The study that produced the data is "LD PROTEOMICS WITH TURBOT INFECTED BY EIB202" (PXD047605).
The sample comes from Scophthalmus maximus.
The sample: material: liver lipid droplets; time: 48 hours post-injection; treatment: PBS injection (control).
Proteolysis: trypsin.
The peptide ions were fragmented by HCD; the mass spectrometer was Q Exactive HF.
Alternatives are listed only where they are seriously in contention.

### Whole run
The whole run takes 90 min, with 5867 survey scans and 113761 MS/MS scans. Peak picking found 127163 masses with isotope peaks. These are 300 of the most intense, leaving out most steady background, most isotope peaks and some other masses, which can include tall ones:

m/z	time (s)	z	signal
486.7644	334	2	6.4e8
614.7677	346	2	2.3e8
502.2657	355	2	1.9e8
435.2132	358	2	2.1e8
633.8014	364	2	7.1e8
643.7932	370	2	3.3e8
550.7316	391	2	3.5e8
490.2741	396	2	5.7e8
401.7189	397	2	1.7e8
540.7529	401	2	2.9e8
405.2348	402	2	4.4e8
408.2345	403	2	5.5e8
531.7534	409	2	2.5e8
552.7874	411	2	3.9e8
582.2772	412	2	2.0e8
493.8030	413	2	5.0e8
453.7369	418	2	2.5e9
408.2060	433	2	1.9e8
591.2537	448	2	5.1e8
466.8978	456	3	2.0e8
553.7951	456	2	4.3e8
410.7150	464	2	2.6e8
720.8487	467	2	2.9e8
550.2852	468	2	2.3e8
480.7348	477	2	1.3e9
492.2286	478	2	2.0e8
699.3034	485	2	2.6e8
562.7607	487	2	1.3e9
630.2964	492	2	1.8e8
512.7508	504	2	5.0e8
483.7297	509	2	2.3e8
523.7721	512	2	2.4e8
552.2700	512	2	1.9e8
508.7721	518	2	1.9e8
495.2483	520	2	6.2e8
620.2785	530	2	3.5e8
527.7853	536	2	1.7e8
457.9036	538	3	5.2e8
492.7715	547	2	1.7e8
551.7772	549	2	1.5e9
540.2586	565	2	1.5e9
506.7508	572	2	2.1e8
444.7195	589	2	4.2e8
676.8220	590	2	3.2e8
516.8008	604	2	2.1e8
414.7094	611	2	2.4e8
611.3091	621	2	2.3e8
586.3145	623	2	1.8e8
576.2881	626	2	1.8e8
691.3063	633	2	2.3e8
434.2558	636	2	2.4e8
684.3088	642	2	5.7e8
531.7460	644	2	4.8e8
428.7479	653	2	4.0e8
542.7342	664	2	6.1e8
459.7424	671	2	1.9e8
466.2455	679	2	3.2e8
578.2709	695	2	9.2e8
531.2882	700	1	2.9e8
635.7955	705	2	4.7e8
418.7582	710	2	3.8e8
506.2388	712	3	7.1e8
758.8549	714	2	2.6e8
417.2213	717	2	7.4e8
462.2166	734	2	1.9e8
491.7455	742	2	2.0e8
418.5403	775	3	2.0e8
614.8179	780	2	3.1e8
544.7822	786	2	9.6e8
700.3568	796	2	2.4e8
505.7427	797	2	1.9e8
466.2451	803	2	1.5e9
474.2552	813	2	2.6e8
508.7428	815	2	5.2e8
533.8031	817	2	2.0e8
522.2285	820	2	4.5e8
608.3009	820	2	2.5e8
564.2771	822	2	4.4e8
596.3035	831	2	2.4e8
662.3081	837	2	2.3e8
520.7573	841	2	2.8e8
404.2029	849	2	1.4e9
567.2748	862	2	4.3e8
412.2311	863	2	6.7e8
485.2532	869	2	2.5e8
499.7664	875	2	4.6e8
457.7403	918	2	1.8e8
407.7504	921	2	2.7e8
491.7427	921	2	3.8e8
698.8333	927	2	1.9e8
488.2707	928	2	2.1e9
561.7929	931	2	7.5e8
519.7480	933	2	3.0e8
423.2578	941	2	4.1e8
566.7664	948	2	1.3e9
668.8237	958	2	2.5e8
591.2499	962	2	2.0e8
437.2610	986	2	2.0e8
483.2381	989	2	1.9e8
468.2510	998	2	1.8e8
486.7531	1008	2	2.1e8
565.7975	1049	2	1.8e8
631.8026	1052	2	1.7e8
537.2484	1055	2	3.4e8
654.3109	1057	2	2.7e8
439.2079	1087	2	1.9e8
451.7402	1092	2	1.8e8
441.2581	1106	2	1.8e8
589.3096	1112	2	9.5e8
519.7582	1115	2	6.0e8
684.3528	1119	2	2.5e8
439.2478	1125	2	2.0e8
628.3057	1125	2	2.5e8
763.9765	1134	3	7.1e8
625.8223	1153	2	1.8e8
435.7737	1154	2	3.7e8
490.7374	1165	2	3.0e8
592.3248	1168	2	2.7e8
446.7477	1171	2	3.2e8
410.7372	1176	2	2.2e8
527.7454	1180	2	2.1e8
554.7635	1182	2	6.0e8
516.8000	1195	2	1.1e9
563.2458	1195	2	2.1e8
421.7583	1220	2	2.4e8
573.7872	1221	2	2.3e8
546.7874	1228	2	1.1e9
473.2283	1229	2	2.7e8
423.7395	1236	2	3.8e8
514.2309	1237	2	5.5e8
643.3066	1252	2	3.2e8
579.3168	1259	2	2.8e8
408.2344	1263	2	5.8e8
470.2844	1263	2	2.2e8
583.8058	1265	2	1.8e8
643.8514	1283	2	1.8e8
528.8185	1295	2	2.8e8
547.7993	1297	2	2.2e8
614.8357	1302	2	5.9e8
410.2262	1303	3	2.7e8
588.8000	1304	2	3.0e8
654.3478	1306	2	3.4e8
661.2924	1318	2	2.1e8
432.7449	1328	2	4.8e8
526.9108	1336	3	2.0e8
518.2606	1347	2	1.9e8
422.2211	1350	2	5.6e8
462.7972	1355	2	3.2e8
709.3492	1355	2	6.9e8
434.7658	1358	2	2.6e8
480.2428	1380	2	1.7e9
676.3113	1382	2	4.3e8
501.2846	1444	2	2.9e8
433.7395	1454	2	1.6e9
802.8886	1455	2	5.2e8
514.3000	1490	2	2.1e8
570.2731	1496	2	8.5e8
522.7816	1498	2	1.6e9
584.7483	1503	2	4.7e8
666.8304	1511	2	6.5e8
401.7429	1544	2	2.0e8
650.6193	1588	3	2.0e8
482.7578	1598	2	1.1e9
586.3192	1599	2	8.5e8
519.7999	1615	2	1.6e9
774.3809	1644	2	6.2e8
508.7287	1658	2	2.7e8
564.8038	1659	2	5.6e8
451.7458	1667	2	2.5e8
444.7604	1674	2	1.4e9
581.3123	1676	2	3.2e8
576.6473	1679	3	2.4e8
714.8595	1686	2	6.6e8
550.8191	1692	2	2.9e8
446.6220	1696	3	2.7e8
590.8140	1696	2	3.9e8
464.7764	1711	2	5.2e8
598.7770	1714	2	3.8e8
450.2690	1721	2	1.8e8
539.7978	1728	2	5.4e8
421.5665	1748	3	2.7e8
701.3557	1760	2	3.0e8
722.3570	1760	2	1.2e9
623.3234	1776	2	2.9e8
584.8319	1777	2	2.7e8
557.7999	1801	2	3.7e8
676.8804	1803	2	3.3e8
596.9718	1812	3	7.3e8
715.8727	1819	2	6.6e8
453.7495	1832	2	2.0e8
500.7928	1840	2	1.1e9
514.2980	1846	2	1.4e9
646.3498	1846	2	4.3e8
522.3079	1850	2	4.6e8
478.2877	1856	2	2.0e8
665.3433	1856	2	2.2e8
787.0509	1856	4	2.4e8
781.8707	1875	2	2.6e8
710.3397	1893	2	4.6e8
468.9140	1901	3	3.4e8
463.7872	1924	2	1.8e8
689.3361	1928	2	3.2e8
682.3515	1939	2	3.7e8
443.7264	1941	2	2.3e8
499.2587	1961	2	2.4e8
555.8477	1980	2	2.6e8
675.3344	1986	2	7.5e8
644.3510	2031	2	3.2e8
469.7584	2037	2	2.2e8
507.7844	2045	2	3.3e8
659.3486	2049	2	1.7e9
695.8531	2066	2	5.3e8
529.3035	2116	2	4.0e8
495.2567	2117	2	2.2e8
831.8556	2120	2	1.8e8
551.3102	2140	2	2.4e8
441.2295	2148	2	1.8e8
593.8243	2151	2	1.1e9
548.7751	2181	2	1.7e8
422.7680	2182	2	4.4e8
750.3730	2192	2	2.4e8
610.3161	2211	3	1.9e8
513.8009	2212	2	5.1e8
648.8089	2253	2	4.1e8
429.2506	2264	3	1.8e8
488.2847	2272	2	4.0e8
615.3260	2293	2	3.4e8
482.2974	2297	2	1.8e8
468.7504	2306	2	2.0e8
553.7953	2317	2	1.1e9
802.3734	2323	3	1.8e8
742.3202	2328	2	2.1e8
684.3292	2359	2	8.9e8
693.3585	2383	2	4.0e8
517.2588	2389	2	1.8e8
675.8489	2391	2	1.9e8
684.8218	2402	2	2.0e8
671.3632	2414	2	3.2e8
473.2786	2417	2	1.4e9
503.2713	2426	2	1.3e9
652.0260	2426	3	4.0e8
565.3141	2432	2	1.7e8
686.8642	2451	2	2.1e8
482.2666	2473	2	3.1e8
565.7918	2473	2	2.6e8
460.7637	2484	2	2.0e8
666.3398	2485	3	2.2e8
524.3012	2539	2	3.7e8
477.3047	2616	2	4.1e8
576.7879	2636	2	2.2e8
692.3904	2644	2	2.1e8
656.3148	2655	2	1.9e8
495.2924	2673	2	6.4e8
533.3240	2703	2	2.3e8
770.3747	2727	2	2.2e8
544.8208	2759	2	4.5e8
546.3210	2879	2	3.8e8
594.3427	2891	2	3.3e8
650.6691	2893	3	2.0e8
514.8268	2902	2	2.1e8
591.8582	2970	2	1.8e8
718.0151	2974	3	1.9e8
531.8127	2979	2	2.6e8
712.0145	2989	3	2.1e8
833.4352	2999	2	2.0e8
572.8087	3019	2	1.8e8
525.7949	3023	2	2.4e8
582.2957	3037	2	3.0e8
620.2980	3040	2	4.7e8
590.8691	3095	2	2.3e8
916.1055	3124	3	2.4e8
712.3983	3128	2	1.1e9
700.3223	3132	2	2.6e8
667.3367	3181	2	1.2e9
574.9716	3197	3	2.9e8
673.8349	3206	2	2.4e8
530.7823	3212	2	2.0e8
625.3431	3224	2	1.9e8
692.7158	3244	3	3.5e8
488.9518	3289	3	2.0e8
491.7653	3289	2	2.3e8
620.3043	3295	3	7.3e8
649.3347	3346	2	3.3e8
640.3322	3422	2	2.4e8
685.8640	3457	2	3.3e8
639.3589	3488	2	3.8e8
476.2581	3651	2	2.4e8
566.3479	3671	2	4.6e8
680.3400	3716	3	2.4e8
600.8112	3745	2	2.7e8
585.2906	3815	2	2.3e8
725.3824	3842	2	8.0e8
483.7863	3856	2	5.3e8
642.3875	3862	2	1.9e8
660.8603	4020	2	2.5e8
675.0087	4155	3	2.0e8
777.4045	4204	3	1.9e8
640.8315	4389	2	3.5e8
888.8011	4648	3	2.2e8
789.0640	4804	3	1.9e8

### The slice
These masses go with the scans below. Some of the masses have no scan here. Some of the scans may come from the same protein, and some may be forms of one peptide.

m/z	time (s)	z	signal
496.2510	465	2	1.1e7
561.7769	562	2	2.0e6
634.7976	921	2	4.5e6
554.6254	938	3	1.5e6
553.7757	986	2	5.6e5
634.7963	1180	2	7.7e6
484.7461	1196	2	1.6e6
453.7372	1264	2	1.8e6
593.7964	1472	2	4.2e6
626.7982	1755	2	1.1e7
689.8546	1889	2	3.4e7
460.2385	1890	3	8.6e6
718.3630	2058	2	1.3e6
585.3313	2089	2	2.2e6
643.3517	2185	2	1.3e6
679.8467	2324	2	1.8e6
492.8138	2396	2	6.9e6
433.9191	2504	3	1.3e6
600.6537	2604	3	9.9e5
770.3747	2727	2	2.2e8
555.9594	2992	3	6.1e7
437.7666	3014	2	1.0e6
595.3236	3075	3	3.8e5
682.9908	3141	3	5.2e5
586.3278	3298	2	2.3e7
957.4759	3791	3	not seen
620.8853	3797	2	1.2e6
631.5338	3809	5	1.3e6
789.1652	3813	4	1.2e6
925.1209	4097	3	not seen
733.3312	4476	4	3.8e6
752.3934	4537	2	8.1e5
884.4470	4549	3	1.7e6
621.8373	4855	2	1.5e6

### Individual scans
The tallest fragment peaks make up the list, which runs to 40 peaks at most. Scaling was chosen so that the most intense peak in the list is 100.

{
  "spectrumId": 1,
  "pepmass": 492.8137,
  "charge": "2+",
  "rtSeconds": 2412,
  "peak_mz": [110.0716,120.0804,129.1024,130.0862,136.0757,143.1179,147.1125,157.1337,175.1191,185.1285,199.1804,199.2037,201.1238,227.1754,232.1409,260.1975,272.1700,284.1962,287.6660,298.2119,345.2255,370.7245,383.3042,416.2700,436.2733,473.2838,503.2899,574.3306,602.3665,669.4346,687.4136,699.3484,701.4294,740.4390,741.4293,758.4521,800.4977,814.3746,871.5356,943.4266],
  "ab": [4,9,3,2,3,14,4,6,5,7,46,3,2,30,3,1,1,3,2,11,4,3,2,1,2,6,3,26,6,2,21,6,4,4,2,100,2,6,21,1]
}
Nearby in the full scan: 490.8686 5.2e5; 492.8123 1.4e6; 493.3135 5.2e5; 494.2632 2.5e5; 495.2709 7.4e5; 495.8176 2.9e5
Candidate: ILALTQIGR (almost certain, 99%)
Ion assignments: 157.13: internal LA-CO | 175.12: y1 | 185.13: internal LA | 199.18: a2 | 227.18: b2 | 232.14: y2 | 287.67: y5²⁺ | 298.21: b3 | 345.23: y3 | 370.72: y7-H2O²⁺ | 436.27: y8²⁺ | 473.28: y4 | 574.33: y5 | 687.41: y6 | 740.44: y7-H2O | 741.43: y7-NH3 | 758.45: y7 | 871.54: y8

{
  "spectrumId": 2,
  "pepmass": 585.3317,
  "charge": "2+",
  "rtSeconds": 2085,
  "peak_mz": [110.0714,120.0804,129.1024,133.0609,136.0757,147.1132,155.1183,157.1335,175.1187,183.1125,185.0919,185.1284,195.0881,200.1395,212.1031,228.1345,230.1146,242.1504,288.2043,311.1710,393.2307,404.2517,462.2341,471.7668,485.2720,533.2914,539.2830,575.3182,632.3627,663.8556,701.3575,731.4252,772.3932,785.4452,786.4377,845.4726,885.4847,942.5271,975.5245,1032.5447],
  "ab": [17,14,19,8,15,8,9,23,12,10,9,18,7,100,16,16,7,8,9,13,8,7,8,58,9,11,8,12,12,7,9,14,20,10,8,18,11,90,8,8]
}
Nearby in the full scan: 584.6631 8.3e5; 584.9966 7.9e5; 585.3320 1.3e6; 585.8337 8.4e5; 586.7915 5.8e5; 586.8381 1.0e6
Candidate: NIPNVVEIGSK (almost certain, 99%)
Ion assignments: 129.10: y1-H2O | 147.11: y1 | 200.14: a2 | 212.10: internal PN | 228.13: b2 | 311.17: internal PNV | 404.25: y4 | 471.77: y9²⁺ | 533.29: y5 | 539.28: internal PNVVE | 632.36: y6 | 731.43: y7 | 845.47: y8 | 942.53: y9

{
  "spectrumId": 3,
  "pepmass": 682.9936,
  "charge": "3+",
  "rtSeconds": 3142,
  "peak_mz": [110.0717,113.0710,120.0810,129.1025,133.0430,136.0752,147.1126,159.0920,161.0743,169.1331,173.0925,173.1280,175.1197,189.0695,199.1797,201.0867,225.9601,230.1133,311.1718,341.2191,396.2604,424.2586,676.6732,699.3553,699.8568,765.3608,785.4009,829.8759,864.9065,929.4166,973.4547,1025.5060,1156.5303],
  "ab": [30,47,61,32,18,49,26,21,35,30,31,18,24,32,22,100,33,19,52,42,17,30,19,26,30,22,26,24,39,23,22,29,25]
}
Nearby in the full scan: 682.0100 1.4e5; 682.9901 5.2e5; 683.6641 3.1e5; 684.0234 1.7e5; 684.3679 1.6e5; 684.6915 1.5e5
Candidate: not identified

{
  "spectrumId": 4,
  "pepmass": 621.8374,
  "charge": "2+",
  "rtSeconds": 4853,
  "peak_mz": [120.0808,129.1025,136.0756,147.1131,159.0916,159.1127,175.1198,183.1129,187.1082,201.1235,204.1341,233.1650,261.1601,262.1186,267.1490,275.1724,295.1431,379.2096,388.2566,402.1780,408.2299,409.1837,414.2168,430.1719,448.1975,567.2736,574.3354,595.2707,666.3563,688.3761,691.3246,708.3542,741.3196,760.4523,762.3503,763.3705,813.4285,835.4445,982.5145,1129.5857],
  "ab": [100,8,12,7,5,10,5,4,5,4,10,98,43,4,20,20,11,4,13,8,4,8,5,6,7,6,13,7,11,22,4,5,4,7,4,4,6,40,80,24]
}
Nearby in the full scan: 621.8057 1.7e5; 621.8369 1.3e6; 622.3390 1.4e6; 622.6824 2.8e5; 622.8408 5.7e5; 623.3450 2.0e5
Candidate: IFFFNWLAGK (almost certain, 99%)
Ion assignments: 120.08: F immonium | 129.10: y1-H2O | 147.11: y1 | 159.09: W immonium | 187.11: y2-NH3 | 204.13: y2 | 233.17: a2 | 261.16: b2 | 262.12: internal FN | 267.15: internal FF-CO | 275.17: y3 | 295.14: internal FF | 388.26: y4 | 408.23: b3 | 414.22: internal NWL | 448.20: internal FNW | 574.34: y5 | 595.27: internal FFNW | 688.38: y6 | 835.44: y7 | 982.51: y8 | 1129.59: y9

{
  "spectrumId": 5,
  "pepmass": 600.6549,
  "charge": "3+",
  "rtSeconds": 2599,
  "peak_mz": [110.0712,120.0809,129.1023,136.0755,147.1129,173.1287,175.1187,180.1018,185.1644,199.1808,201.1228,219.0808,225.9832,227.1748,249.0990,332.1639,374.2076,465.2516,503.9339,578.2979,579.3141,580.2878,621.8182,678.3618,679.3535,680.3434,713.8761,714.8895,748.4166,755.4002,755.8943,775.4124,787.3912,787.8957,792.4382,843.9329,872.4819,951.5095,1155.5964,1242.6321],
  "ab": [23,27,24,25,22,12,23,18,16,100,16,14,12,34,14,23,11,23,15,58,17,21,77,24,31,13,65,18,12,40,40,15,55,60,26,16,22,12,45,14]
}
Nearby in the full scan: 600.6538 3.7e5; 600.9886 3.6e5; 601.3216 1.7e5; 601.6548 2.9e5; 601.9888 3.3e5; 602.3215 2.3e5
Candidate: ILM(ox)ALSPEHLVQNYR (almost certain, 99%)
Ion assignments: 110.07: H immonium | 136.08: Y immonium | 173.13: internal LS-CO | 175.12: y1 | 199.18: a2 | 201.12: internal LS | 219.08: internal M(ox)A | 227.17: b2 | 332.16: internal LM(ox)A | 374.21: b3 | 465.25: y7²⁺ | 578.30: y9²⁺ | 580.29: y4 | 621.82: y10²⁺ | 678.36: y11²⁺ | 679.35: y5 | 713.88: y12²⁺ | 755.40: y13-CH4SO²⁺ | 775.41: y6-NH3 | 787.39: y13²⁺ | 787.90: y13²⁺ M+1 | 792.44: y6 | 843.93: y14²⁺ | 1155.60: y9 | 1242.63: y10

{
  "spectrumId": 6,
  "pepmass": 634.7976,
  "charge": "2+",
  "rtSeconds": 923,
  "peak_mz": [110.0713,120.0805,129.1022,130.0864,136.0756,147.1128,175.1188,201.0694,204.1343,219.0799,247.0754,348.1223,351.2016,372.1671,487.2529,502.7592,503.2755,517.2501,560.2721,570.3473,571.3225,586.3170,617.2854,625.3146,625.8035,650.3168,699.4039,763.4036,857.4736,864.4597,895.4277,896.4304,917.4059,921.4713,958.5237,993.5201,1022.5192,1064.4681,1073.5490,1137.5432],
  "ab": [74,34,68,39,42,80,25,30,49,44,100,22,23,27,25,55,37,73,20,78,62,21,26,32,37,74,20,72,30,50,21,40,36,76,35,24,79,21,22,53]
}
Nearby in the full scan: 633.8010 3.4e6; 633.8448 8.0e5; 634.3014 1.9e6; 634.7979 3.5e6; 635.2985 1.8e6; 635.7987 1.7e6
Candidate: MDTGTIM(ox)EQVK (almost certain, 99%)
Ion assignments: 129.10: y1-H2O | 130.09: y1-NH3 | 147.11: y1 | 219.08: a2 | 247.08: b2 | 348.12: b3 | 502.76: y9-H2O²⁺ | 503.28: y4 | 560.27: y10-H2O²⁺ | 586.32: y5-CH4SO | 650.32: y5 | 699.40: y6-CH4SO | 763.40: y6 | 857.47: y8-CH4SO | 864.46: y7 | 921.47: y8 | 958.52: y9-CH4SO | 1022.52: y9 | 1073.55: y10-CH4SO | 1137.54: y10

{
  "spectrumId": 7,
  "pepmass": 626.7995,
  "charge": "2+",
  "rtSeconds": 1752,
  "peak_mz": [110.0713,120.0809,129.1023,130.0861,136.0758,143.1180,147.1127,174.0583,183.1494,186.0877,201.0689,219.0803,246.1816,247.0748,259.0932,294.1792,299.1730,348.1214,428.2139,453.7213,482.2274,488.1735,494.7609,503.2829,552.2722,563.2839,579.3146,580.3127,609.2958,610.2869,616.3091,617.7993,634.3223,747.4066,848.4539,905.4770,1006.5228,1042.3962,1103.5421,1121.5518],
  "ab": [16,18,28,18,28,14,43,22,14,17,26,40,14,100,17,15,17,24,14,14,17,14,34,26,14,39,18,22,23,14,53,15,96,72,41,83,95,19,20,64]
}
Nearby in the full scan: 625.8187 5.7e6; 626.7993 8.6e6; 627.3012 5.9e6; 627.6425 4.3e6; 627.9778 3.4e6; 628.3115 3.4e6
Compared with scan 6, this peptide measures about 16.00 Da lighter. Shared peaks include scan 6's b2, b3, y1 and y4. Moved by the same mass: that scan's y5 to 634.32, y6 to 747.41, y7 to 848.45, y8 to 905.48, y9 to 1006.52.
Candidate: MDTGTIMEQVK (almost certain, 99%)
Ion assignments: 129.10: y1-H2O | 130.09: y1-NH3 | 147.11: y1 | 219.08: a2 | 246.18: y2 | 247.07: b2 | 348.12: b3 | 494.76: y9-H2O²⁺ | 503.28: y4 | 552.27: y10-H2O²⁺ | 616.31: y5-H2O | 617.80: precursor-H2O²⁺ | 634.32: y5 | 747.41: y6 | 848.45: y7 | 905.48: y8 | 1006.52: y9 | 1103.54: y10-H2O | 1121.55: y10

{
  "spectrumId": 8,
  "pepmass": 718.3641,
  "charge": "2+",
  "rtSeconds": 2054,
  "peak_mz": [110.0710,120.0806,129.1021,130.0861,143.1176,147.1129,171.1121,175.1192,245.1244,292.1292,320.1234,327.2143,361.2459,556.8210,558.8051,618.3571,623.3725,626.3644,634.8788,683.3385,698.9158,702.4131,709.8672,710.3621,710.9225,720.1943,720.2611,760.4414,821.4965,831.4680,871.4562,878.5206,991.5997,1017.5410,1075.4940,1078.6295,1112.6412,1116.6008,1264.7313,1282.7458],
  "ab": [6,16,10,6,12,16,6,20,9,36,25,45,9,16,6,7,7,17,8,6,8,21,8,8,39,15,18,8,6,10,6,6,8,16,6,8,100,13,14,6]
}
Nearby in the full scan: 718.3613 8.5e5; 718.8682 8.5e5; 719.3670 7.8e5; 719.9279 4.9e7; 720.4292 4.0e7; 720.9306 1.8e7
Candidate: (cam)-DFVEQHYVTLK (less likely, 35%) or D(cam)FVEQHYVTLK (less likely, 25%) or another sequence or form (about even, 40%)
The site of the modification is ambiguous.
Ion assignments under the best match: 110.07: H immonium | 120.08: F immonium | 129.10: y1-H2O | 130.09: y1-NH3 | 147.11: y1 | 292.13: a2 | 320.12: b2 | 361.25: y3 | 558.81: y9²⁺ | 623.37: y5 | 760.44: y6 | 871.46: y7-NH3 | 1017.54: y8 | 1075.49: b8 | 1116.60: y9

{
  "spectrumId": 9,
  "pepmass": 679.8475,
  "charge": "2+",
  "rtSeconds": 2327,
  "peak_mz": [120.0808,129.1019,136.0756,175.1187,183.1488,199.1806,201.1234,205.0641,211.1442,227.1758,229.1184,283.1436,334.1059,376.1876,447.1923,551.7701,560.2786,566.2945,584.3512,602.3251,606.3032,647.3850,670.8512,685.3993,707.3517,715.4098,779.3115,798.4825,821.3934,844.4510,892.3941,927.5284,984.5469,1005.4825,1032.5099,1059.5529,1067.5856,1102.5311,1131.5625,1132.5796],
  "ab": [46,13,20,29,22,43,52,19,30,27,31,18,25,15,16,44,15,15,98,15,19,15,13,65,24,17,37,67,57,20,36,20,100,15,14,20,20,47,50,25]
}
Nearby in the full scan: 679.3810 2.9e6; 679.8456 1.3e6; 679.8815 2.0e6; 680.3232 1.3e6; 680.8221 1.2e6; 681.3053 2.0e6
Candidate: EGLSQELANEIR (highly likely, 90%)
Ion assignments: 175.12: y1 | 602.33: y5 | 715.41: y6 | 844.45: y7
Probable second peptide in the scan: LLM(ox)GELTPVGGVR/2 at m/z 679.38, with 227.18: b2 | 560.28: b5 | 584.35: y6 | 685.40: y7 | 798.48: y8 | 927.53: y9 | 984.55: y10

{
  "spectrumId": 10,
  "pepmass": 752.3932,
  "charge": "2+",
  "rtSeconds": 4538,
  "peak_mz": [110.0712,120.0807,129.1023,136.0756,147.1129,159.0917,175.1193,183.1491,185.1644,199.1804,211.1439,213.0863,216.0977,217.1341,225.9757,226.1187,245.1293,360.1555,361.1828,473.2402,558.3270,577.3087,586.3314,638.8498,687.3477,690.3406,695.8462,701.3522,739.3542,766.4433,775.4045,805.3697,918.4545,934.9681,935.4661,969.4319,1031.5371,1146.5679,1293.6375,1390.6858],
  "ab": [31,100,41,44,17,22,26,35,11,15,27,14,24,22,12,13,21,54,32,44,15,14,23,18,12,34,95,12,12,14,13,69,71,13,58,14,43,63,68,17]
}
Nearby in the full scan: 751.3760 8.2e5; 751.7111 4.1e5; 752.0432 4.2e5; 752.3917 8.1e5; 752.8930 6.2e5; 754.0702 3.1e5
Candidate: IPFDLLDTLDGER (highly likely, 90%)
Ion assignments: 120.08: F immonium | 175.12: y1 | 183.15: a2 | 211.14: b2 | 217.13: internal PF-CO | 245.13: internal PF | 360.16: internal PFD | 361.18: y3 | 473.24: b4 | 690.34: y6 | 695.85: y12²⁺ | 701.35: internal PFDLLD | 805.37: y7 | 918.45: y8 | 1031.54: y9 | 1146.57: y10 | 1293.64: y11 | 1390.69: y12

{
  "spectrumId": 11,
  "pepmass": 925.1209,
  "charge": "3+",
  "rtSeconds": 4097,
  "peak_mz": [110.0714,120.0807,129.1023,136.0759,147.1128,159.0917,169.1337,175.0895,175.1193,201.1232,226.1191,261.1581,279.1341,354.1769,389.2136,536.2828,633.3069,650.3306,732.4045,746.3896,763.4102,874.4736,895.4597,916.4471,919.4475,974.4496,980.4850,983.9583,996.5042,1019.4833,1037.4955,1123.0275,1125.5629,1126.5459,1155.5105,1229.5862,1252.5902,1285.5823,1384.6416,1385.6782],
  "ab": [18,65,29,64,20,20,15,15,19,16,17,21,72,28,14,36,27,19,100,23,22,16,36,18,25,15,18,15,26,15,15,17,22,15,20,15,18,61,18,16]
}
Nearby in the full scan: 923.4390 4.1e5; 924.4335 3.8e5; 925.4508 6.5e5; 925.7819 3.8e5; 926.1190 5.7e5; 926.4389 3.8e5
Candidate: FFGNLAIADSPQQVC(cam)ETYPVFQNK (highly likely, 90%)
Ion assignments: 120.08: F immonium | 129.10: y1-H2O | 136.08: Y immonium | 147.11: y1 | 226.12: internal PQ | 261.16: y2 | 354.18: internal PQQ | 389.21: y3 | 536.28: y4 | 633.31: b6-NH3 | 650.33: b6 | 732.40: y6 | 746.39: b7-NH3 | 763.41: b7 | 895.46: y7 | 919.45: precursor-NH3³⁺ | 996.50: y8 | 1019.48: b10-NH3 | 1125.56: y9 | 1285.58: y10 | 1384.64: y11

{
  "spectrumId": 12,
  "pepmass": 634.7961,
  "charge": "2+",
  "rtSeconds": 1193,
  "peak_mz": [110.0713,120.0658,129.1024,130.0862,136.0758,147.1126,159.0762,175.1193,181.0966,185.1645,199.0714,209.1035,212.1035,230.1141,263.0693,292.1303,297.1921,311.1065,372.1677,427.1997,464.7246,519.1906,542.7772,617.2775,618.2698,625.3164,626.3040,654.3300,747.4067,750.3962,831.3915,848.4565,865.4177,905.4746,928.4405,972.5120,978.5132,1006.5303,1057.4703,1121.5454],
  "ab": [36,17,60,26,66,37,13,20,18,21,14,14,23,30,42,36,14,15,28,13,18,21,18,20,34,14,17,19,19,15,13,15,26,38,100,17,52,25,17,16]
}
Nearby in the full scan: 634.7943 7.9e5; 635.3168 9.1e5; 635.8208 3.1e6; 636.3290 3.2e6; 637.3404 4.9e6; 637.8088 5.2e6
Against scan 7, the neutral mass is about 15.99 Da heavier. Shared peaks include that scan's y1, y6, y7, y8, y9 and y10. Shifted by that mass: that scan's b2 to 263.07.
Candidate: M(ox)DTGTIMEQVK (almost certain, 99%)
Ion assignments: 129.10: y1-H2O | 130.09: y1-NH3 | 147.11: y1 | 199.07: b2-CH4SO | 263.07: b2 | 747.41: y6 | 848.46: y7 | 905.47: y8 | 1006.53: y9 | 1121.55: y10

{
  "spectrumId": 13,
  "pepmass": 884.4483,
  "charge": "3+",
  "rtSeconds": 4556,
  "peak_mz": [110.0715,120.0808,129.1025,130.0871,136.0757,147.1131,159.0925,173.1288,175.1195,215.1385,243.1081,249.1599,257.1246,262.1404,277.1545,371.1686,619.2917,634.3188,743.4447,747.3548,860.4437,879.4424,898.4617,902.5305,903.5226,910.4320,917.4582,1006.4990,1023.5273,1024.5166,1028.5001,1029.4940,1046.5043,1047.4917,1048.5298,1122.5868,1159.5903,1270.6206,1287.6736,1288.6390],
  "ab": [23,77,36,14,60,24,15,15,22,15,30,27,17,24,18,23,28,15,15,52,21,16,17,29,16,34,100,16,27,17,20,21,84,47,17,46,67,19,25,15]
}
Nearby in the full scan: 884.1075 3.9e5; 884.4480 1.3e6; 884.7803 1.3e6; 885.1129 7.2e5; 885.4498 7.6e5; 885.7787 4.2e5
Candidate: YLTQQFELVNQQLEGIQDEIDK (almost certain, 99%)
Ion assignments: 120.08: F immonium | 129.10: y1-H2O | 130.09: y1-NH3 | 136.08: Y immonium | 147.11: y1 | 215.14: internal LT | 243.11: internal NQ | 249.16: a2 | 257.12: internal QQ | 262.14: y2 | 277.15: b2 | 371.17: internal NQQ | 619.29: y5 | 634.32: b5 | 747.35: y6 | 860.44: y7 | 910.43: b7 | 917.46: y8 | 1006.50: b8-NH3 | 1023.53: b8 | 1028.50: y9-H2O | 1046.50: y9 | 1122.59: b9 | 1159.59: y10 | 1270.62: y11-NH3

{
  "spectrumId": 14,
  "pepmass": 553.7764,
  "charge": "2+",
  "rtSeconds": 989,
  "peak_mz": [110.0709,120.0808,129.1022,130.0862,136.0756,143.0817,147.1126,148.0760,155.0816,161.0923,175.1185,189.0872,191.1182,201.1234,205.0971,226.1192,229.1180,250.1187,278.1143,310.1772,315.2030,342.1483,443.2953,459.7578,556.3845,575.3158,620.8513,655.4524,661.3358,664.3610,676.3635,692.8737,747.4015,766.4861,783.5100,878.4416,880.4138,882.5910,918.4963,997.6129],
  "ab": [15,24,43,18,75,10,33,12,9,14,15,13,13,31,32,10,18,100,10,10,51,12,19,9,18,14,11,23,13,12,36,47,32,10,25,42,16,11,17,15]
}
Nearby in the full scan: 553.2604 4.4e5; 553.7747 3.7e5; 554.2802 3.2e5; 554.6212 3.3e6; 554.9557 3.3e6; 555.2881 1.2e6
Candidate: EVMATSDVVR (highly likely, 90%)
Ion assignments: 175.12: y1 | 201.12: a2 | 229.12: b2 | 342.15: b3-H2O | 575.32: y5 | 676.36: y6 | 747.40: y7 | 878.44: y8

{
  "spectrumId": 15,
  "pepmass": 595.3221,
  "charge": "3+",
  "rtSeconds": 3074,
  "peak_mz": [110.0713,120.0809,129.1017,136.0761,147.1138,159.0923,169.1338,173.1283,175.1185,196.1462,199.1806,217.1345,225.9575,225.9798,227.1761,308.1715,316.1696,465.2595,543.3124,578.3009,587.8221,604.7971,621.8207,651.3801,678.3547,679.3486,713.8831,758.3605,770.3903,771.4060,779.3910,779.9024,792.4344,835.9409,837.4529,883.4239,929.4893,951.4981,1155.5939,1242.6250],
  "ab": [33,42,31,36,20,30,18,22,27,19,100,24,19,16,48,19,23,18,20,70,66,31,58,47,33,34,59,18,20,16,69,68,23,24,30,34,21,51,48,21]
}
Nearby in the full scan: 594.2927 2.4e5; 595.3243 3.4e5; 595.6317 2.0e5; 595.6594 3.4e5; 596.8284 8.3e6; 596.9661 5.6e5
Relative to scan 5, the neutral mass is about 16.00 Da lighter. Shared peaks include that scan's y6, y7²⁺, y9, y9²⁺, y10, y10²⁺, y11²⁺ and y12²⁺. Shifted by that mass, divided by the ion's charge: that scan's y13²⁺ to 779.39, y14²⁺ to 835.94.
Candidate: ILMALSPEHLVQNYR (almost certain, 99%)
Ion assignments: 110.07: H immonium | 136.08: Y immonium | 175.12: y1 | 199.18: a2 | 227.18: b2 | 316.17: internal LMA | 465.26: y7²⁺ | 578.30: y9²⁺ | 621.82: y10²⁺ | 678.35: y11²⁺ | 679.35: y5 | 713.88: y12²⁺ | 770.39: y13-H2O²⁺ | 779.39: y13²⁺ | 792.43: y6 | 835.94: y14²⁺ | 837.45: b8-H2O | 929.49: y7 | 1155.59: y9 | 1242.63: y10

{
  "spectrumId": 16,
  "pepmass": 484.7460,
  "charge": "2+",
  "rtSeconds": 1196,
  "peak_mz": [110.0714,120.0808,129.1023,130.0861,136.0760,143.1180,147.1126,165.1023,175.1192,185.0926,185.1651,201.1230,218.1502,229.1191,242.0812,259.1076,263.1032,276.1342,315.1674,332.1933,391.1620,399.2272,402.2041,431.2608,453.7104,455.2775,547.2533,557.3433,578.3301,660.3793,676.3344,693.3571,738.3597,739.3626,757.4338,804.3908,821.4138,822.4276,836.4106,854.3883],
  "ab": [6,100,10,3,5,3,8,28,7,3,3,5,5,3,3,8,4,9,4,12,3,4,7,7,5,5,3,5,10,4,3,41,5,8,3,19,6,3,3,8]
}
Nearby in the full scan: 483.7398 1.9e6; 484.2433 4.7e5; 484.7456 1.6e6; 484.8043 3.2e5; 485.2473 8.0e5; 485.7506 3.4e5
Candidate: FQDFVNAK (almost certain, 99%)
Ion assignments: 120.08: F immonium | 129.10: y1-H2O | 130.09: y1-NH3 | 147.11: y1 | 201.12: y2-NH3 | 218.15: y2 | 259.11: b2-NH3 | 263.10: internal DF | 276.13: b2 | 315.17: y3-NH3 | 332.19: y3 | 391.16: b3 | 402.20: y7-H2O²⁺ | 431.26: y4 | 578.33: y5 | 676.33: y6-NH3 | 693.36: y6 | 804.39: y7-NH3 | 821.41: y7

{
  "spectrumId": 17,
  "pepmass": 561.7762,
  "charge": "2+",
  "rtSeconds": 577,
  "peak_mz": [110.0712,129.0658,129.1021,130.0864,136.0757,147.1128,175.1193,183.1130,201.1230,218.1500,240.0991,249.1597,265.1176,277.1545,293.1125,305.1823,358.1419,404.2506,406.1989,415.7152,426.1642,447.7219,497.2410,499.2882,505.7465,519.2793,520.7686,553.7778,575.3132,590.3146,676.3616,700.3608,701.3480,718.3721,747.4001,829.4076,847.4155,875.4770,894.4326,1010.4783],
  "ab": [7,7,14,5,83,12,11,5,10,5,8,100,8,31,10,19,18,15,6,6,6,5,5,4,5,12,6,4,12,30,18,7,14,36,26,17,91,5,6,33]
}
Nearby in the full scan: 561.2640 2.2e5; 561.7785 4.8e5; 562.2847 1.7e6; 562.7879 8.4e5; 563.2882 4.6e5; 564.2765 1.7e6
Relative to scan 14, the neutral mass is about 16.00 Da heavier. Shared peaks include that scan's y1, y5, y6 and y7. Shifted by that mass: that scan's y8 to 894.43.
Candidate: EVM(ox)ATSDVVR (highly likely, 90%)
Ion assignments: 175.12: y1 | 201.12: a2 | 358.14: b3-H2O | 447.72: y8²⁺ | 575.31: y5 | 676.36: y6 | 747.40: y7 | 894.43: y8

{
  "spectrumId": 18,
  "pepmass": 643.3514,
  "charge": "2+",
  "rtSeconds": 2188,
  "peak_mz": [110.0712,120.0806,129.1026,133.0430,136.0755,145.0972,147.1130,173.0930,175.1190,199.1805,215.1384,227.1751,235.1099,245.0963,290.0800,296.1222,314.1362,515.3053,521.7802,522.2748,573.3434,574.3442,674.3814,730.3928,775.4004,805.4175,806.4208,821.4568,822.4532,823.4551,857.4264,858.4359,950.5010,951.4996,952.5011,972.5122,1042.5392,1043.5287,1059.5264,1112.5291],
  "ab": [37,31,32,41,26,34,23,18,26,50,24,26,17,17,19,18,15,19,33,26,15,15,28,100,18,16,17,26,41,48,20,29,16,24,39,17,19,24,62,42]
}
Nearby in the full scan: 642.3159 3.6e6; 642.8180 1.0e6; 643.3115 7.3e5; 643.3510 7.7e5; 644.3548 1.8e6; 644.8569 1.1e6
Candidate: LLSNQPIDMVR (almost certain, 99%)
Ion assignments: 175.12: y1 | 199.18: a2 | 227.18: b2 | 730.39: y6 | 1059.53: y9

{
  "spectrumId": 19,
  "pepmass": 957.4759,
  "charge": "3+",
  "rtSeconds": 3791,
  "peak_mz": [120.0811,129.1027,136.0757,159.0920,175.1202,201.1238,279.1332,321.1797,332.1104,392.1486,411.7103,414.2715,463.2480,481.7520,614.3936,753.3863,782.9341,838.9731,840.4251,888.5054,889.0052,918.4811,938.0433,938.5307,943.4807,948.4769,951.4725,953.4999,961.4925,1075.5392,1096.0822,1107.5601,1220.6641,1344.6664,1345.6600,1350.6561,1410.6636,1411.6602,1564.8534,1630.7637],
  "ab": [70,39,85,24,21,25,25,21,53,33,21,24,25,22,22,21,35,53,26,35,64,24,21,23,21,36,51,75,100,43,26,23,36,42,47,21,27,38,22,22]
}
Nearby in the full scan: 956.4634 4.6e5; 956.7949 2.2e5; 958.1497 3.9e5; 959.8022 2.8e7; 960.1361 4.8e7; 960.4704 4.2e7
Candidate: RAPEADLSIFEDIGDYNPSTAAAAASSK selected as M+3 (highly likely, 90%)
Ion assignments: 120.08: F immonium | 129.10: y1-H2O | 136.08: Y immonium | 201.12: internal LS | 321.18: y3 | 392.15: internal FED | 411.71: b8-H2O²⁺ | 463.25: y5 | 753.39: b7 | 840.43: b8 | 943.48: y11-H2O | 953.50: b9 | 961.49: y11 | 1075.54: y12 | 1344.67: b12 | 1345.66: b12 M+1 | 1410.66: y15 | 1411.66: y15 M+1

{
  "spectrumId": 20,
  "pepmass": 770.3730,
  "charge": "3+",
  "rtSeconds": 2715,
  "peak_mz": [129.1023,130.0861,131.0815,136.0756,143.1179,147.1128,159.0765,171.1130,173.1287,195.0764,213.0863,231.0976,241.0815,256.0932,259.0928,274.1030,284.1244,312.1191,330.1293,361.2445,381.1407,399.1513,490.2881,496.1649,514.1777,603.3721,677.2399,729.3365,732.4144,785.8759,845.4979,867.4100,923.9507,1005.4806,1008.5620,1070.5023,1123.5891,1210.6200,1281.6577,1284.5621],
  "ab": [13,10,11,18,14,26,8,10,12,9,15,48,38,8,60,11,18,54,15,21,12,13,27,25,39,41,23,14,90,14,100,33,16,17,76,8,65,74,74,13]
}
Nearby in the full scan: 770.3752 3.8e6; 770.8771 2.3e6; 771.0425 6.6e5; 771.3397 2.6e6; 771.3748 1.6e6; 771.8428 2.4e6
Candidate: GLEYLYLSVHDEDRDDLTR (highly likely, 90%)
Ion assignments: 136.08: Y immonium | 143.12: a2 | 171.11: b2 | 729.34: y12²⁺ | 785.88: y13²⁺ | 867.41: y14²⁺ | 923.95: y15²⁺ | 1005.48: y16²⁺
Probable second peptide in the scan: EEASDYLELETIK/2 at m/z 770.38, with 147.11: y1 | 259.09: b2 | 330.13: b3 | 361.24: y3 | 490.29: y4 | 603.37: y5 | 732.41: y6 | 845.50: y7 | 1008.56: y8 | 1123.59: y9 | 1210.62: y10 | 1281.66: y11

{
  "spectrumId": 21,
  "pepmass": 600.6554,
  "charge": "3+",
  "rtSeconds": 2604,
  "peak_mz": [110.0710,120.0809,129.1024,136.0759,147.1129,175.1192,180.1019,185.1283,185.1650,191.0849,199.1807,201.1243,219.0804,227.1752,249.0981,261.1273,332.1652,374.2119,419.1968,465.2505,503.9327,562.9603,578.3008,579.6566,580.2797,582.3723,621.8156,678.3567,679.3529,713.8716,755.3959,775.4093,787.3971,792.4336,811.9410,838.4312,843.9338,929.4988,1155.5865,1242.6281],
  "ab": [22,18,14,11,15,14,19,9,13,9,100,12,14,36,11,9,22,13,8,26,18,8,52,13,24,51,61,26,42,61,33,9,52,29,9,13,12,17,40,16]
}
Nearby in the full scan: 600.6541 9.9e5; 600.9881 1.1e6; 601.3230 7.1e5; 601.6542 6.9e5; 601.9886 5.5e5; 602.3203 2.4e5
Same precursor as scan 5 and at about the same time. Recurring here: scan 5's y9, y9²⁺, y10, y10²⁺, y11²⁺, y12²⁺, y13²⁺ and y14²⁺.
Candidate: ILM(ox)ALSPEHLVQNYR (almost certain, 99%)
Ion assignments: 110.07: H immonium | 136.08: Y immonium | 175.12: y1 | 185.13: internal AL | 191.08: internal M(ox)A-CO | 199.18: a2 | 201.12: internal LS | 219.08: internal M(ox)A | 227.18: b2 | 261.13: internal LM(ox) | 332.17: internal LM(ox)A | 374.21: b3 | 419.20: internal M(ox)ALS | 465.25: y7²⁺ | 562.96: y14³⁺ | 578.30: y9²⁺ | 580.28: y4 | 621.82: y10²⁺ | 678.36: y11²⁺ | 679.35: y5 | 713.87: y12²⁺ | 755.40: y13-CH4SO²⁺ | 775.41: y6-NH3 | 787.40: y13²⁺ | 792.43: y6 | 811.94: y14-CH4SO²⁺ | 843.93: y14²⁺ | 929.50: y7 | 1155.59: y9 | 1242.63: y10

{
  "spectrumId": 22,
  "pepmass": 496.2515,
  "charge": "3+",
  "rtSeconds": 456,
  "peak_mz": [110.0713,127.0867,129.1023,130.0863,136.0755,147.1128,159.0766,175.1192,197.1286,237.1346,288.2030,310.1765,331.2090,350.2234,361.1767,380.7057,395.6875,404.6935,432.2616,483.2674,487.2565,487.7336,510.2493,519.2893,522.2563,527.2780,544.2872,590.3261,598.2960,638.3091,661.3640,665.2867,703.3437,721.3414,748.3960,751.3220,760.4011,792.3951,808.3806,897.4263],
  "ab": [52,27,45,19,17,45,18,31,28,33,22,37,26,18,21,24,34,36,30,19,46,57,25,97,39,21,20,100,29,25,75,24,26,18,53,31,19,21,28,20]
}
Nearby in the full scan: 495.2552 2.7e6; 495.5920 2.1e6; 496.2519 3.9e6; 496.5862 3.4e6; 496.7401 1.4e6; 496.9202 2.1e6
Candidate: VHLC(cam)QTSAASTGVR (almost certain, 99%)
Ion assignments: 110.07: H immonium | 159.08: internal SA | 175.12: y1 | 237.13: b2 | 331.21: y3 | 350.22: b3 | 361.18: b6-H2O²⁺ | 404.69: b7-H2O²⁺ | 432.26: y4 | 510.25: b4 | 519.29: y5 | 590.33: y6 | 638.31: b5 | 661.36: y7 | 721.34: b6-H2O | 748.40: y8 | 808.38: b7-H2O | 897.43: b8

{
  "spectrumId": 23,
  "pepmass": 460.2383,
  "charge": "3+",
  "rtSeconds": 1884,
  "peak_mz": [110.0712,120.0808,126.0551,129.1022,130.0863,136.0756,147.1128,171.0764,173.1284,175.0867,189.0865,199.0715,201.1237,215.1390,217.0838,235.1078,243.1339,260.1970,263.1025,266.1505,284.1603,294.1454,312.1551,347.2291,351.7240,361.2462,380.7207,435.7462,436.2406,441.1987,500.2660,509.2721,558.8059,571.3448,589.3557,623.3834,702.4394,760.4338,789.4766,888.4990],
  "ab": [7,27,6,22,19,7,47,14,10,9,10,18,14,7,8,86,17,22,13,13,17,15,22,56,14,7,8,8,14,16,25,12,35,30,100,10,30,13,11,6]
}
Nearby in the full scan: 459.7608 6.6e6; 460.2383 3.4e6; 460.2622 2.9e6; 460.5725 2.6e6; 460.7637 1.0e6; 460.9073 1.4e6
Candidate: DFVEQHYVTLK (almost certain, 99%)
Ion assignments: 110.07: H immonium | 120.08: F immonium | 129.10: y1-H2O | 130.09: y1-NH3 | 136.08: Y immonium | 147.11: y1 | 173.13: internal VT-CO | 201.12: internal VT | 215.14: internal TL | 235.11: a2 | 260.20: y2 | 263.10: b2 | 361.25: y3 | 380.72: y6²⁺ | 435.75: y7-H2O²⁺ | 436.24: y7-NH3²⁺ | 500.27: y8-H2O²⁺ | 509.27: y8²⁺ | 558.81: y9²⁺ | 760.43: y6 | 888.50: y7

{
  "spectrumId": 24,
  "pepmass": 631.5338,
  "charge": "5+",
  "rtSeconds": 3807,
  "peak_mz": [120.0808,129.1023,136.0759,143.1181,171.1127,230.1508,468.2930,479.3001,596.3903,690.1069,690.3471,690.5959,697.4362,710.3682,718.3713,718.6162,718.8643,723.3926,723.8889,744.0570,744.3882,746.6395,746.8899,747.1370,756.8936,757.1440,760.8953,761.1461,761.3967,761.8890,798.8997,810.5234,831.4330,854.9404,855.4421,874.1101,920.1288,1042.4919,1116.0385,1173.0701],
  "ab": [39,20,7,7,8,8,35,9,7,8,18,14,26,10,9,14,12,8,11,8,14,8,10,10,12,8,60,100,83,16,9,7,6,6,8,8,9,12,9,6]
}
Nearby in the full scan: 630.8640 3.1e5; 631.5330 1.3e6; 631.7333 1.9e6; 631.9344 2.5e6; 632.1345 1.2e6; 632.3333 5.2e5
Candidate: IGILHENFTTVRPDDPFEDFITKPPVR (highly likely, 90%)
Ion assignments: 120.08: F immonium | 143.12: a2 | 171.11: b2 | 468.29: y4 | 479.30: y8²⁺ | 596.39: y5 | 697.44: y6 | 710.37: y18³⁺ | 723.39: y12²⁺ | 723.89: y12²⁺ M+1 | 744.06: y19³⁺ | 744.39: y19³⁺ M+1 | 810.52: y7 | 854.94: b15²⁺ | 855.44: b15²⁺ M+1 | 874.11: y22³⁺

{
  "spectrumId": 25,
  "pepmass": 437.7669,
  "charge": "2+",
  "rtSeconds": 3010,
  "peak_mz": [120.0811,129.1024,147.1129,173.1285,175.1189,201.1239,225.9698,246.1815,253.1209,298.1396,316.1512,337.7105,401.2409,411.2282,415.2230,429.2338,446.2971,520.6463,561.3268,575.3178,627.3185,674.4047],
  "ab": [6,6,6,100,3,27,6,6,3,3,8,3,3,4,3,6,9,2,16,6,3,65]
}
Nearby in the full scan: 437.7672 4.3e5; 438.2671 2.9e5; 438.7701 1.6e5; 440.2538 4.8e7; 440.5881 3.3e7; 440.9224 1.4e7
Candidate: SLLDSLVK (highly likely, 90%)
Ion assignments: 129.10: y1-H2O | 147.11: y1 | 173.13: a2 | 201.12: b2 | 246.18: y2 | 298.14: internal LDS-H2O | 316.15: internal LDS | 337.71: y6²⁺ | 401.24: a4 | 411.23: b4-H2O | 429.23: b4 | 446.30: y4 | 561.33: y5 | 674.40: y6

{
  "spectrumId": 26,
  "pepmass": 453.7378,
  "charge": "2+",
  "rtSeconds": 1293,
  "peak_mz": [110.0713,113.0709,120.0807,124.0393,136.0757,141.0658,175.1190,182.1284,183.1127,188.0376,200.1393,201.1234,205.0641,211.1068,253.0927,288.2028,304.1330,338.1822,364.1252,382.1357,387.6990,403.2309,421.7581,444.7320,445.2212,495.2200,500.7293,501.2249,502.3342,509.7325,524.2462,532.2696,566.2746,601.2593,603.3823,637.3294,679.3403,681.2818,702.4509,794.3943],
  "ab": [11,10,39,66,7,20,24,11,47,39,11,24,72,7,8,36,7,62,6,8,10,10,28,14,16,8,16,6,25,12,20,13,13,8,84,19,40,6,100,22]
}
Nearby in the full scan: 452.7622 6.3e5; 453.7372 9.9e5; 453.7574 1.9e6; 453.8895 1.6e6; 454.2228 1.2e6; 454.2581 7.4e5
Candidate: QVFEDLR (highly likely, 90%)
Ion assignments: 120.08: F immonium | 175.12: y1 | 200.14: a2 | 211.11: b2-NH3 | 288.20: y2 | 403.23: y3 | 444.73: precursor-H2O²⁺ | 445.22: precursor-NH3²⁺ | 532.27: y4 | 601.26: b5-H2O | 679.34: y5
Probable second peptide in the scan: GM(ox)VTTLLR/2 at m/z 453.76, with 205.06: b2 | 304.13: b3 | 502.33: y4 | 603.38: y5 | 702.45: y6

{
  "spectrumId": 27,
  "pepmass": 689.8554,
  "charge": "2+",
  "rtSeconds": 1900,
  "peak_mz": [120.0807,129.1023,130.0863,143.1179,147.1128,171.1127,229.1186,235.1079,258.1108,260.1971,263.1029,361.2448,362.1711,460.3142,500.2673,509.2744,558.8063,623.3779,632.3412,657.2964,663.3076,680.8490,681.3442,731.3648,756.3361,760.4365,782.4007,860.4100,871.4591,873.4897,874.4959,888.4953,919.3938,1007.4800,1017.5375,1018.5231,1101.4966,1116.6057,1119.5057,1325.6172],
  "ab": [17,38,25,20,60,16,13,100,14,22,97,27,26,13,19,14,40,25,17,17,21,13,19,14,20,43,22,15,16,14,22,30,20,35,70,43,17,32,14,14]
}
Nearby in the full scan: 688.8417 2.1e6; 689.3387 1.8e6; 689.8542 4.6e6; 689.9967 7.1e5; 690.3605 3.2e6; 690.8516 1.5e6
Same neutral mass as scan 23, in a different charge state and at about the same time. Shared peaks include scan 23's b2, y1, y2, y3, y6, y7, y8²⁺ and y9²⁺.
Candidate: DFVEQHYVTLK (almost certain, 99%)
Ion assignments: 120.08: F immonium | 129.10: y1-H2O | 130.09: y1-NH3 | 147.11: y1 | 229.12: internal VE | 235.11: a2 | 260.20: y2 | 263.10: b2 | 361.24: y3 | 362.17: b3 | 460.31: y4 | 500.27: y8-H2O²⁺ | 509.27: y8²⁺ | 558.81: y9²⁺ | 623.38: y5 | 632.34: y10²⁺ | 680.85: precursor-H2O²⁺ | 681.34: precursor-NH3²⁺ | 756.34: b6 | 760.44: y6 | 888.50: y7 | 919.39: b7 | 1017.54: y8 | 1101.50: b9-H2O | 1116.61: y9 | 1119.51: b9
Probable second peptide in the scan: EAGIFESVRPSGE/2 at m/z 689.33, with 258.11: b3 | 731.36: y7 | 860.41: y8 | 1007.48: y9

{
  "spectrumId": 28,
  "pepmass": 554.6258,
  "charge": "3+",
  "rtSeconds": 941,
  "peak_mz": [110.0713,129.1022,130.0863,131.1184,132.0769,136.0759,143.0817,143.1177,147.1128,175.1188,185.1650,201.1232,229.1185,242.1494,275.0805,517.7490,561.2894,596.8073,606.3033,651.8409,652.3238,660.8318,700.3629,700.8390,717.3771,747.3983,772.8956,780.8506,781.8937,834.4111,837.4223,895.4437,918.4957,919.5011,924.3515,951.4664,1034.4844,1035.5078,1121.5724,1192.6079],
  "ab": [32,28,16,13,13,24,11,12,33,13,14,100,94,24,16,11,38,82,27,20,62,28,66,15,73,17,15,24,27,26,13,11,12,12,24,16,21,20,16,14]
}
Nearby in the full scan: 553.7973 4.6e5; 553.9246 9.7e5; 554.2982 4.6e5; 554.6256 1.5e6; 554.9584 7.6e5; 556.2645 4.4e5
Candidate: VELQAGLNHPNENVK (almost certain, 99%)
Ion assignments: 110.07: H immonium | 129.10: y1-H2O | 130.09: y1-NH3 | 147.11: y1 | 201.12: a2 | 229.12: b2 | 242.15: internal LQ | 561.29: y10²⁺ | 596.81: y11²⁺ | 652.32: y12-NH3²⁺ | 660.83: y12²⁺ | 700.36: y6 | 717.38: y13²⁺ | 772.90: y14-H2O²⁺ | 781.89: y14²⁺ | 837.42: y7 | 951.47: y8 | 1121.57: y10 | 1192.61: y11

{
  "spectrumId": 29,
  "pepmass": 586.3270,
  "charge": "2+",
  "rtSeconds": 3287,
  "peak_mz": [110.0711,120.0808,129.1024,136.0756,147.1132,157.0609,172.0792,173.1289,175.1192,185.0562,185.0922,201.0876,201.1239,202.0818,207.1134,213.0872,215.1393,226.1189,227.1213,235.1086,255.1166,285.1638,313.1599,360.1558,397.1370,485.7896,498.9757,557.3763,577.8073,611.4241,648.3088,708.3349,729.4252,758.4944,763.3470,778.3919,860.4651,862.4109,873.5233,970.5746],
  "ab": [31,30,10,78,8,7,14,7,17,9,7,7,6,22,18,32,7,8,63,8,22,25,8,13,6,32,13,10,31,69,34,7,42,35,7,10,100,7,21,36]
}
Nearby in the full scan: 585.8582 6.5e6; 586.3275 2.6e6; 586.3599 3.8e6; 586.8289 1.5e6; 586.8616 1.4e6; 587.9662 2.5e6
Candidate: SNPDFPILIR (almost certain, 99%)
Ion assignments: 120.08: F immonium | 175.12: y1 | 185.06: b2-NH3 | 202.08: b2 | 360.16: internal PDF | 397.14: b4-NH3 | 485.79: y8²⁺ | 611.42: y5 | 758.49: y6 | 873.52: y7 | 970.57: y8

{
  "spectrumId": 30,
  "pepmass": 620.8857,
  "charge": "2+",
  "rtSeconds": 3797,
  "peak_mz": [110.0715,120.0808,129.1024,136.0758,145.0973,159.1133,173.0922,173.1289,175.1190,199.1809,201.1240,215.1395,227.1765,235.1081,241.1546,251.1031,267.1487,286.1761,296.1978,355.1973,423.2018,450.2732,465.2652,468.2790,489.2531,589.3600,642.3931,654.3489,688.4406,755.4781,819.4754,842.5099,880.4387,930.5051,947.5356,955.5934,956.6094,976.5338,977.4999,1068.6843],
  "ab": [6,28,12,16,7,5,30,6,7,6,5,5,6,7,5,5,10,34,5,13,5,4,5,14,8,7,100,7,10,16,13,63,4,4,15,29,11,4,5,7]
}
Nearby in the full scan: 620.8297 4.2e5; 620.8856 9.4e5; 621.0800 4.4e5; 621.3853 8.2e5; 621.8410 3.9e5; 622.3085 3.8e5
Candidate: TALLSIPVSALR (almost certain, 99%)
Ion assignments: 145.10: a2 | 173.09: b2 | 173.13: internal LS-CO | 175.12: y1 | 199.18: internal LL-CO | 201.12: internal LS | 227.18: internal LL | 286.18: b3 | 355.20: internal PVSA | 468.28: b5-H2O | 642.39: y6 | 755.48: y7 | 842.51: y8 | 955.59: y9 | 1068.68: y10

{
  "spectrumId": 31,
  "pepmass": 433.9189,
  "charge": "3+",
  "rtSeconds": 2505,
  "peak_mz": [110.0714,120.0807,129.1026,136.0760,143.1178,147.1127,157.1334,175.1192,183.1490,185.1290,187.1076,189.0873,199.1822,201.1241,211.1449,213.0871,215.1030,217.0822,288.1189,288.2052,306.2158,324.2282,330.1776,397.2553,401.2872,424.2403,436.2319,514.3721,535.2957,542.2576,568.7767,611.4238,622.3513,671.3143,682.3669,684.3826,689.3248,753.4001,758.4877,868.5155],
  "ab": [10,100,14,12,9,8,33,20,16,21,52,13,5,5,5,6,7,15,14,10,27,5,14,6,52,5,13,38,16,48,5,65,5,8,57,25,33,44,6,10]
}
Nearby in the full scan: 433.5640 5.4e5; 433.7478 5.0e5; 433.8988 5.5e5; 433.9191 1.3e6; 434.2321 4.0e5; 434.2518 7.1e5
Against scan 29, this peptide measures about 128.10 Da heavier. Shared peaks include that scan's y1, y5 and y6. Shifted by that mass: scan 29's b2 to 330.18 (b3 here).
Candidate: KSNPDFPILIR (almost certain, 99%)
Ion assignments: 120.08: F immonium | 175.12: y1 | 183.15: internal PI-CO | 211.14: internal PI | 213.09: internal PD | 288.21: y2 | 306.22: y5²⁺ | 324.23: internal PIL | 330.18: b3 | 401.29: y3 | 514.37: y4 | 542.26: b5 | 611.42: y5 | 671.31: b6-H2O | 689.32: b6 | 758.49: y6

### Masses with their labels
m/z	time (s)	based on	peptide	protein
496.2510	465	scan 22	VHLC(cam)QTSAASTGVR	NADH dehydrogenase [ubiquinone] 1 alpha subcomplex subunit 2 (A0A6A4RUQ9)
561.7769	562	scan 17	EVM(ox)ATSDVVR	psmd5
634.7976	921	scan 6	MDTGTIM(ox)EQVK	timm13
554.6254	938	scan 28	VELQAGLNHPNENVK	psmd5
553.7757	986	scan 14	EVMATSDVVR	psmd5
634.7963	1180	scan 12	M(ox)DTGTIMEQVK	timm13
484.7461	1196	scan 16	FQDFVNAK	rpz5
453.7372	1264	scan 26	QVFEDLR	a variant or close relative of Pyruvate kinase (A0A6A4TG78)
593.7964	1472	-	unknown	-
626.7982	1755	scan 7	MDTGTIMEQVK	timm13
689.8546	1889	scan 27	DFVEQHYVTLK	NADH dehydrogenase [ubiquinone] 1 alpha subcomplex subunit 2 (A0A6A4RUQ9)
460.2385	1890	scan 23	DFVEQHYVTLK	NADH dehydrogenase [ubiquinone] 1 alpha subcomplex subunit 2 (A0A6A4RUQ9)
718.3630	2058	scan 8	(cam)-DFVEQHYVTLK (only a guess)	NADH dehydrogenase [ubiquinone] 1 alpha subcomplex subunit 2 (A0A6A4RUQ9), if the peptide is right
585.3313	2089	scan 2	NIPNVVEIGSK	Pyruvate kinase (A0A6A4TG78)
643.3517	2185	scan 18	LLSNQPIDMVR	psmd5
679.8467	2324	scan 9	EGLSQELANEIR	Iron-sulfur cluster transfer protein NUBPL (A0A6A4TE45)
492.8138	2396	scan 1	ILALTQIGR	psmd5
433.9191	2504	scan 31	KSNPDFPILIR	NADH dehydrogenase [ubiquinone] 1 alpha subcomplex subunit 2 (A0A6A4RUQ9)
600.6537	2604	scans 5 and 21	ILM(ox)ALSPEHLVQNYR	psmd5
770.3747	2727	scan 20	GLEYLYLSVHDEDRDDLTR	DYNC1LI2
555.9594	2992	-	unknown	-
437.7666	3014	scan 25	SLLDSLVK	rpz5
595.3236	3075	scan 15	ILMALSPEHLVQNYR	psmd5
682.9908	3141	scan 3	unknown	-
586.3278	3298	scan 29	SNPDFPILIR	NADH dehydrogenase [ubiquinone] 1 alpha subcomplex subunit 2 (A0A6A4RUQ9)
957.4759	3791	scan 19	RAPEADLSIFEDIGDYNPSTAAAAASSK selected as M+3	NADH dehydrogenase [ubiquinone] 1 alpha subcomplex subunit 2 (A0A6A4RUQ9)
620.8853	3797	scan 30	TALLSIPVSALR	psmd5
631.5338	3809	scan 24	IGILHENFTTVRPDDPFEDFITKPPVR	DYNC1LI2
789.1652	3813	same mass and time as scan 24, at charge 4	IGILHENFTTVRPDDPFEDFITKPPVR	DYNC1LI2
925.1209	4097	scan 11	FFGNLAIADSPQQVC(cam)ETYPVFQNK	psmd5
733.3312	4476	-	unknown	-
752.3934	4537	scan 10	IPFDLLDTLDGER	Iron-sulfur cluster transfer protein NUBPL (A0A6A4TE45)
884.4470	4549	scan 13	YLTQQFELVNQQLEGIQDEIDK	rpz5
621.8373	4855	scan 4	IFFFNWLAGK	rpz5

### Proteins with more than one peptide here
- Scans 1, 5, 11, 14, 15, 17, 18, 21, 28 and 30: 7 peptides of 26S proteasome non-ATPase regulatory subunit 5 (psmd5, A0A2U9CHI6). These scans cover residues 57-68, 101-139, 203-212, 306-329 and 420-430 of its 534 residues.
- Scans 2 and 26: 2 peptides of Pyruvate kinase (F2P81_004785, A0A6A4TG78) or of its close relatives.
- Scans 4, 13, 16 and 25: 4 peptides of Rapunzel 5 (rpz5, A0A2U9CLH9). These scans cover residues 61-82, 110-117, 258-265 and 283-292 of its 393 residues.
- Scans 9 and 10: 2 peptides of Iron-sulfur cluster transfer protein NUBPL (F2P81_003401, A0A6A4TE45). These scans cover residues 849-861 and 1053-1064 of its 1944 residues.
- Scans 19, 22, 23, 27, 29 and 31: 5 peptides of NADH dehydrogenase [ubiquinone] 1 alpha subcomplex subunit 2 (F2P81_024882, A0A6A4RUQ9). These scans cover residues 22-57 and 433-460 of its 676 residues. Scan 8 may belong here too.
- Scans 20 and 24: 2 peptides of Dynein light intermediate chain (DYNC1LI2, A0A8D3BIU5). These scans cover residues 87-105 and 320-346 of its 503 residues.